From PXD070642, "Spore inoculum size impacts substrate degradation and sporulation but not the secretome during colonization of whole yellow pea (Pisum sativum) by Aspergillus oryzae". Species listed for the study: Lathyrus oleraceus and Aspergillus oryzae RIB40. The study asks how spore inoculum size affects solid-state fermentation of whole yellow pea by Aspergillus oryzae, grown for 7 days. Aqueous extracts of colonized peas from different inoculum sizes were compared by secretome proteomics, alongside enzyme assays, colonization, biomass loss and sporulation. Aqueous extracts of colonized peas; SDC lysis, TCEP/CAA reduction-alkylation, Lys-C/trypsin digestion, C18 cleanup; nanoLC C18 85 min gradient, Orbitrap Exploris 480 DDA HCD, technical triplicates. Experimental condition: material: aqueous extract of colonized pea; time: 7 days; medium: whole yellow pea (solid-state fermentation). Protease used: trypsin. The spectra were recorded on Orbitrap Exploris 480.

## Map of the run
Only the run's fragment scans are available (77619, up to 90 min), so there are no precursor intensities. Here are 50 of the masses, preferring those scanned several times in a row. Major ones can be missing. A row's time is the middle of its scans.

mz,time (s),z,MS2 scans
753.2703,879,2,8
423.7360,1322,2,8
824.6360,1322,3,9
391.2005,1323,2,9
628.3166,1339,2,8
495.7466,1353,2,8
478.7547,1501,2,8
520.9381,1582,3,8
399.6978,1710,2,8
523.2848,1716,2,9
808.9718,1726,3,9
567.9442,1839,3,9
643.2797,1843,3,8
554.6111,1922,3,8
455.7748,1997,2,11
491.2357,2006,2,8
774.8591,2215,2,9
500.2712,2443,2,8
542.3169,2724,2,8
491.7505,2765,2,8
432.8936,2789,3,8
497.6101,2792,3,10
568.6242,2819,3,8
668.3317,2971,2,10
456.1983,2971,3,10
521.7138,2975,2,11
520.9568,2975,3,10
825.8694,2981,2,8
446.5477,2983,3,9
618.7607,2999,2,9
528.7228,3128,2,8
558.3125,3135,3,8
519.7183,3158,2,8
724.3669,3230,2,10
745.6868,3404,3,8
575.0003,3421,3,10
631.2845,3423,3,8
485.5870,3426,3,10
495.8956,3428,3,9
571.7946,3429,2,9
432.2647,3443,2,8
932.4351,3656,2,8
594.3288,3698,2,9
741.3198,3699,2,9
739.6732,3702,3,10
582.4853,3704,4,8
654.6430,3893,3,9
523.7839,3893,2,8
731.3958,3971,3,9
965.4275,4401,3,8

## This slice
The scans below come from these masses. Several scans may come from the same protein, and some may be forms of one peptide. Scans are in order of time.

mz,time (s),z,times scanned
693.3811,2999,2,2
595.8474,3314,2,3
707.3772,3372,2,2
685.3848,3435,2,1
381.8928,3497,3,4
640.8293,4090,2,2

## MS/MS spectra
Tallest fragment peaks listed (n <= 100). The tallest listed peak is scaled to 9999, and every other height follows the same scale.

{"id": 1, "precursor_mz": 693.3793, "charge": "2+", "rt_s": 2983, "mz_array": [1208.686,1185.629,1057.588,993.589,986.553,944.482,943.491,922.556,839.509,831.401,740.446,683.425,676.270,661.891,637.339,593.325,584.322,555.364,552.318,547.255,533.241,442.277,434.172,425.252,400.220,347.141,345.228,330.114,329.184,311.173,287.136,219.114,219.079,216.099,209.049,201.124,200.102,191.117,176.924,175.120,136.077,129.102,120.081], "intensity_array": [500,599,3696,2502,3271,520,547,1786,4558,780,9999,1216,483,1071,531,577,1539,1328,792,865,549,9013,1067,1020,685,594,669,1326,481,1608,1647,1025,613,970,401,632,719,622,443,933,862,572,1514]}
Peak labels:
y1+	175.120
y3+	345.228
y4+	442.277
y5+	555.364
y6+	683.425
y7+	740.446
y8+	839.509
y9+	986.553
y10+	1057.588
y11+	1185.629
y11++	593.325
b2+	201.124
b3+	329.184
b4+	400.220
b5+	547.255
b8+	831.401
b9+	944.482
y4-NH3+	425.252
y9-CH4SO+	922.556
y10-CH4SO+	993.589
y12-CH4SO+	1208.686
b3-H2O+	311.173
int. QA	200.102
int. SQ	216.099
int. AM(ox)	219.079
int. SQA	287.136
int. QAM(ox)	347.141
int. SQAM(ox)	434.172
Putative peptide: ISQAM(ox)VGQIPGLR
Probability correct: 99%
Source protein: DNA, SC001 (AO090001000219, Q2UNV3)

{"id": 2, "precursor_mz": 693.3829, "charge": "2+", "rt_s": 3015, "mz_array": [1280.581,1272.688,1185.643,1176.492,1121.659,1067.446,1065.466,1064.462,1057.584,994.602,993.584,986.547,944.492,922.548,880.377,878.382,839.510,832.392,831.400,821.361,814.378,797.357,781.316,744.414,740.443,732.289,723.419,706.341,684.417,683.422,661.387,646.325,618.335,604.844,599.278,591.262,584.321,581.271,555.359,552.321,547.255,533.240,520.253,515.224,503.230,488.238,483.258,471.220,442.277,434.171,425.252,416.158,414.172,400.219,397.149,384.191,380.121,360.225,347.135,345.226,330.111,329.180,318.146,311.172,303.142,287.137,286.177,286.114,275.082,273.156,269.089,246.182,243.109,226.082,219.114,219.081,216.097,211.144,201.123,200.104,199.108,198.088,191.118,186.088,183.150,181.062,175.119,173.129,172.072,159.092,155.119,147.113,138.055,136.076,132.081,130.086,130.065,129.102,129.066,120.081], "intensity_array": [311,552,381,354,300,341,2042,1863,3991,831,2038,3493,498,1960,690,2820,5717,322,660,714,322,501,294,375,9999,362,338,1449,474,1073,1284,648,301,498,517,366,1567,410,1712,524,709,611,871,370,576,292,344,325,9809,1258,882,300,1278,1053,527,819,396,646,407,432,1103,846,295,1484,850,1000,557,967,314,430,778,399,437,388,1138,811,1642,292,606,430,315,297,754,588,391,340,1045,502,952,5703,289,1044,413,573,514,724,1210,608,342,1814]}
The same precursor as scan 1. The peaks in common include that scan's y4+, y5+, y6+, y7+, y8+, y9+, y10+ and y11+.
Peak labels:
y1+	175.119
y3+	345.226
y4+	442.277
y5+	555.359
y6+	683.422
y7+	740.443
y8+	839.510
y9+	986.547
y10+	1057.584
y11+	1185.643
y12+	1272.688
b2+	201.123
b3+	329.180
b4+	400.219
b5+	547.255
b6+	646.325
b8+	831.400
b9+	944.492
y4-NH3+	425.252
y7-NH3+	723.419
y9-CH4SO+	922.548
y10-CH4SO+	993.584
b3-H2O+	311.172
b5-CH4SO+	483.258
b8-NH3+	814.378
a2+	173.129
precursor-CH4SO++	661.387
int. IP-CO	183.150
int. GQ	186.088
int. SQ-H2O	198.088
int. QA	200.104
int. IP	211.144
int. SQ	216.097
int. AM(ox)	219.081
int. SQA	287.137
int. AM(ox)V	318.146
int. SQAM(ox)	434.171
Putative peptide: ISQAM(ox)VGQIPGLR
Probability correct: 99%
Source protein: DNA, SC001 (AO090001000219, Q2UNV3)

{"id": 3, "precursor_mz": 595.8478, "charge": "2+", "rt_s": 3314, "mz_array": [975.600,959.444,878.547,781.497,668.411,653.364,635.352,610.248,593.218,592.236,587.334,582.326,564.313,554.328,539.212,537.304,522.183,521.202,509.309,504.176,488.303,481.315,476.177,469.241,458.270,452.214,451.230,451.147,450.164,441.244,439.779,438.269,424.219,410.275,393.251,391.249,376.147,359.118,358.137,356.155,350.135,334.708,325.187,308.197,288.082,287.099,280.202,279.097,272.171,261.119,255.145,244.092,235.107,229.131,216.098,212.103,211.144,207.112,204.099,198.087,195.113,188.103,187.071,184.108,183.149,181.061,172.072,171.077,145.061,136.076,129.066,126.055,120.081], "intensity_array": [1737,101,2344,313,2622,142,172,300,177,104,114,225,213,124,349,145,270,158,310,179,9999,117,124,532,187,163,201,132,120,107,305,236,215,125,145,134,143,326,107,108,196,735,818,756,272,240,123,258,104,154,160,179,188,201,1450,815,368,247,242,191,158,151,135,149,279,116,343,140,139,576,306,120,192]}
Peak labels:
y2+	272.171
y4+	458.270
y6+	668.411
y6++	334.708
y7+	781.497
y7++	391.249
y8+	878.547
y8++	439.779
y9+	975.600
y9++	488.303
b2+	216.098
y2-NH3+	255.145
y4-NH3+	441.244
y5-NH3+	554.328
b2-H2O+	198.087
a2+	188.103
precursor-NH3++	587.334
int. PL-CO	183.149
int. NP-CO	184.108
int. PP	195.113
int. PL	211.144
int. NP	212.103
int. PPL	308.197
Putative peptide: TNPPLPISVPR
Probability correct: 99%
Source protein: DNA, SC001 (AO090001000219, Q2UNV3)

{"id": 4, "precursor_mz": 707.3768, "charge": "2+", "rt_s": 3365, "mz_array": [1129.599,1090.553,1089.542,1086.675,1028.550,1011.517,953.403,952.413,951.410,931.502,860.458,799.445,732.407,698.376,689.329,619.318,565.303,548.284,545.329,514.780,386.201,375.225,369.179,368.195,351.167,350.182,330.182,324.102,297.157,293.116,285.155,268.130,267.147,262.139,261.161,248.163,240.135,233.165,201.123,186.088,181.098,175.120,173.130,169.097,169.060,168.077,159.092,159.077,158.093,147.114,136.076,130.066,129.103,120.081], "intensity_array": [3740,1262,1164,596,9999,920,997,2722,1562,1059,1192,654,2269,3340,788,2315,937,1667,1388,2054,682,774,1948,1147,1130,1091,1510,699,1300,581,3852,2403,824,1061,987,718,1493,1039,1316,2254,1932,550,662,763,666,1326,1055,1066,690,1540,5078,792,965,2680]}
Peak labels:
y1+	147.114
y2+	248.163
y4+	548.284
y5+	619.318
y6+	732.407
y7+	860.458
y8+	931.502
y9+	1028.550
y9++	514.780
y10+	1129.599
y10++	565.303
b2+	186.088
b3+	285.155
b4+	386.201
y1-H2O+	129.103
y9-NH3+	1011.517
b2-H2O+	168.077
b2-NH3+	169.060
b3-H2O+	267.147
b3-NH3+	268.130
b4-H2O+	368.195
b4-NH3+	369.179
a2+	158.093
precursor-H2O++	698.376
int. PA	169.097
int. VT-CO	173.130
int. VT	201.123
int. PAQ	297.157
imm(W)	159.092
Putative peptide: QGVTPAQLANWTK
Probability correct: 99%
Source protein: DNA, SC001 (AO090001000219, Q2UNV3)

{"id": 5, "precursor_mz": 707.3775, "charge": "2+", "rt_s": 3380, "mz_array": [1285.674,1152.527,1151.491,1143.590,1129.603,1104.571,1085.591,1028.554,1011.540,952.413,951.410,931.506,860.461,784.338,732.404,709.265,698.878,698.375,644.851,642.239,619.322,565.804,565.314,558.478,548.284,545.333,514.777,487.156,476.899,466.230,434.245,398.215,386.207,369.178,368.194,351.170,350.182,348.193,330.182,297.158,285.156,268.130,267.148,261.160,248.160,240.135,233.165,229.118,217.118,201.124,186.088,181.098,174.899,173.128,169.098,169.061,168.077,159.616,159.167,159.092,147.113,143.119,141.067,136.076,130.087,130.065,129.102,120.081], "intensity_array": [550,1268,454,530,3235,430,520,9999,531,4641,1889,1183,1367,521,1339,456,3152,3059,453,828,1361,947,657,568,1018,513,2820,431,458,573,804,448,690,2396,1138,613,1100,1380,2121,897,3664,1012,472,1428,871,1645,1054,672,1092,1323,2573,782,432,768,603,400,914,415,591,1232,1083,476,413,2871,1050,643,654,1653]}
The same precursor as scan 4 and at about the same time. Recurring here: scan 4's y5+, y6+, y7+, y8+, y9+, y9++, y10+ and y10++.
Peak labels:
y1+	147.113
y2+	248.160
y3+	434.245
y4+	548.284
y5+	619.322
y6+	732.404
y7+	860.461
y8+	931.506
y9+	1028.554
y9++	514.777
y10+	1129.603
y10++	565.314
y12+	1285.674
b2+	186.088
b3+	285.156
b4+	386.207
y1-H2O+	129.102
y1-NH3+	130.087
y9-NH3+	1011.540
b2-H2O+	168.077
b2-NH3+	169.061
b3-H2O+	267.148
b3-NH3+	268.130
b4-H2O+	368.194
b4-NH3+	369.178
b5-NH3+	466.230
precursor-H2O++	698.375
int. PA	169.098
int. VT-CO	173.128
int. VT	201.124
int. PAQ	297.158
imm(W)	159.092
precursor-H2O++ 13C	698.878
Putative peptide: QGVTPAQLANWTK
Probability correct: 99%
Source protein: DNA, SC001 (AO090001000219, Q2UNV3)

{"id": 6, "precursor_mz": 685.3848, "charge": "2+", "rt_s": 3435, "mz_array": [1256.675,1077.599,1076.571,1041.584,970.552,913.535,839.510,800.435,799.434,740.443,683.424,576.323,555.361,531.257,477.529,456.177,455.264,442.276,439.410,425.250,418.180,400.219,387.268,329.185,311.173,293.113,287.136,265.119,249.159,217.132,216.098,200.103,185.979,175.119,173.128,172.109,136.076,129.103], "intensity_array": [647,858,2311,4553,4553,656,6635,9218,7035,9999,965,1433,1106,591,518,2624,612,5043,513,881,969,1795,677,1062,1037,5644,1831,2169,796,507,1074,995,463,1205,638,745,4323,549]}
Against scan 1, this peptide measures about 15.99 Da lighter. Shared peaks include that scan's b3+, b4+, y1+, y4+, y5+, y6+, y7+ and y8+. Shifted by that mass: that scan's b5+ to 531.257, y9+ to 970.552, y10+ to 1041.584.
Peak labels:
y1+	175.119
y4+	442.276
y5+	555.361
y6+	683.424
y7+	740.443
y8+	839.510
y9+	970.552
y10+	1041.584
y12+	1256.675
b3+	329.185
b4+	400.219
b5+	531.257
y4-NH3+	425.250
b3-H2O+	311.173
a2+	173.128
int. QA-CO	172.109
int. QA	200.103
int. SQ	216.098
int. SQA	287.136
Putative peptide: ISQAMVGQIPGLR
Probability correct: 99%
Source protein: DNA, SC001 (AO090001000219, Q2UNV3)

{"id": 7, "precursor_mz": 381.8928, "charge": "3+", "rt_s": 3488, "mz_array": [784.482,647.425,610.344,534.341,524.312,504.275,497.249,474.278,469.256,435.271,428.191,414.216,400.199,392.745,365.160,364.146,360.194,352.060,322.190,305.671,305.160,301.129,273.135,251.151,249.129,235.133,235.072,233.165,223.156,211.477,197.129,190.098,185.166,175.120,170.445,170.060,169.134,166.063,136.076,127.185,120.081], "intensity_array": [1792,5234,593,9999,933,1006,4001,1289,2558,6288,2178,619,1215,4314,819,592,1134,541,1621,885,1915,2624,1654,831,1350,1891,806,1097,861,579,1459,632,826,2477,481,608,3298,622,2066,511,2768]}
Peak labels:
y1+	175.120
y2+	322.190
y3+	435.271
y4+	534.341
y5+	647.425
y6+	784.482
y6++	392.745
y7++	474.278
b2+	197.129
b3+	360.194
b4+	497.249
b4++	249.129
b5+	610.344
b5++	305.671
y2-NH3+	305.160
a2+	169.134
a4+	469.256
int. HI-CO	223.156
int. HI	251.151
int. YH-CO	273.135
int. YH	301.129
int. VYH	400.199
int. YHI	414.216
imm(F)	120.081
imm(Y)	136.076
Putative peptide: PVYHIVLFR
Probability correct: 99%
Source protein: DNA, SC001 (AO090001000219, Q2UNV3)

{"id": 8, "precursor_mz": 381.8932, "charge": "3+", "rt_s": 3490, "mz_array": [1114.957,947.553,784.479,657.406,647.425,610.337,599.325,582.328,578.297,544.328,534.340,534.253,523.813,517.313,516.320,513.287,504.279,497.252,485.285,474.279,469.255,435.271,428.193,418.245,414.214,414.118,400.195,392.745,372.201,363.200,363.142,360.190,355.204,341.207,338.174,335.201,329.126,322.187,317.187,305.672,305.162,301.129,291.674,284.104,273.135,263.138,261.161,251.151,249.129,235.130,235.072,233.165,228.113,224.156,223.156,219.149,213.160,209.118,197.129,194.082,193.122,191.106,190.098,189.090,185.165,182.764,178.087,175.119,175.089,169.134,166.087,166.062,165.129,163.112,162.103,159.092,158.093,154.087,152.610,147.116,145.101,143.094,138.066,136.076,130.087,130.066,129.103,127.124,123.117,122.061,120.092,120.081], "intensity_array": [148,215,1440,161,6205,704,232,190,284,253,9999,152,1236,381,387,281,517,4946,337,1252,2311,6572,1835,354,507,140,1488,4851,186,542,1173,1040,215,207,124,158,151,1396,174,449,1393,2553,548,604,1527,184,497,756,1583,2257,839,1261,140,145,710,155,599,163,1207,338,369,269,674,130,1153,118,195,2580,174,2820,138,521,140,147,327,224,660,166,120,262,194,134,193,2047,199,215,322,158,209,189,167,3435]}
The same precursor as scan 7 and at about the same time. The peaks in common include scan 7's y1+, y2+, y3+, y4+, y5+, y6+, y6++ and y7++.
Peak labels:
y1+	175.119
y2+	322.187
y3+	435.271
y4+	534.340
y5+	647.425
y6+	784.479
y6++	392.745
y7+	947.553
y7++	474.279
y8++	523.813
b2+	197.129
b3+	360.190
b4+	497.252
b4++	249.129
b5+	610.337
b5++	305.672
b6++	355.204
b8++	485.285
y1-NH3+	158.093
y2-NH3+	305.162
y3-NH3+	418.245
y4-NH3+	517.313
a2+	169.134
a4+	469.255
int. IV-CO	185.165
int. IV	213.160
int. HI-CO	223.156
int. LF-CO	233.165
int. HI	251.151
int. LF	261.161
int. VY	263.138
int. YH-CO	273.135
int. YH	301.129
int. YHI	414.214
imm(F)	120.081
imm(Y)	136.076
Putative peptide: PVYHIVLFR
Probability correct: 99%
Source protein: DNA, SC001 (AO090001000219, Q2UNV3)

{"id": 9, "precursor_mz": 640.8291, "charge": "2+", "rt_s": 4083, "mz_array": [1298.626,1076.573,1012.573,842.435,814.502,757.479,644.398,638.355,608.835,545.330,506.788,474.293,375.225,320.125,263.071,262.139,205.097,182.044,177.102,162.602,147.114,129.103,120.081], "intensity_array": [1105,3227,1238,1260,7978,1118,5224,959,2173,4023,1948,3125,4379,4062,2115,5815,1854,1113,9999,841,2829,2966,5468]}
Peak labels:
y1+	147.114
y2+	262.139
y3+	375.225
y4+	474.293
y5+	545.330
y6+	644.398
y7+	757.479
y8+	814.502
y10+	1076.573
b2+	205.097
b3+	320.125
y1-H2O+	129.103
y10-CH4SO+	1012.573
a2+	177.102
precursor-CH4SO++	608.835
int. DM(ox)	263.071
imm(F)	120.081
Putative peptide: GFDM(ox)GLVAVLDK
Probability correct: 99%
Source protein: DNA, SC001 (AO090001000219, Q2UNV3)

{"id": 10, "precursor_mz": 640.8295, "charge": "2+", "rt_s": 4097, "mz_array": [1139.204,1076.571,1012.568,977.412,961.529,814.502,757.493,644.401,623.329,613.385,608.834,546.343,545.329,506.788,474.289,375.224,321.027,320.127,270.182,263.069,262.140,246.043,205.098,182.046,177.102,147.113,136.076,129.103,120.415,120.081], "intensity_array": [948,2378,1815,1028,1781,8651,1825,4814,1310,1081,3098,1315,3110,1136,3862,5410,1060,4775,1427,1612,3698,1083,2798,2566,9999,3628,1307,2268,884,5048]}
The same precursor as scan 9 and at about the same time. The peaks in common include that scan's y2+, y3+, y4+, y5+, y6+, y7+, y8+ and y10+.
Peak labels:
y1+	147.113
y2+	262.140
y3+	375.224
y4+	474.289
y5+	545.329
y6+	644.401
y7+	757.493
y8+	814.502
y9+	961.529
y10+	1076.571
b2+	205.098
b3+	320.127
y1-H2O+	129.103
y10-CH4SO+	1012.568
a2+	177.102
precursor-CH4SO++	608.834
int. DM(ox)	263.069
int. GLV	270.182
imm(F)	120.081
Putative peptide: GFDM(ox)GLVAVLDK
Probability correct: 99%
Source protein: DNA, SC001 (AO090001000219, Q2UNV3)

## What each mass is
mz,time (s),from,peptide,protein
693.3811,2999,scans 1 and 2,ISQAM(ox)VGQIPGLR,"DNA, SC001 (Q2UNV3)"
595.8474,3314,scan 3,TNPPLPISVPR,"DNA, SC001 (Q2UNV3)"
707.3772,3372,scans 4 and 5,QGVTPAQLANWTK,"DNA, SC001 (Q2UNV3)"
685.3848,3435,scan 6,ISQAMVGQIPGLR,"DNA, SC001 (Q2UNV3)"
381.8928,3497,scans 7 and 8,PVYHIVLFR,"DNA, SC001 (Q2UNV3)"
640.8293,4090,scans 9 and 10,GFDM(ox)GLVAVLDK,"DNA, SC001 (Q2UNV3)"

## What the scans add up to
- Scans 1, 2, 3, 4, 5, 6, 7, 8, 9 and 10: 5 peptides of DNA, SC001 (AO090001000219, Q2UNV3). These scans cover residues 2-10, 13-38, 42-52 and 55-66 of its 102 residues.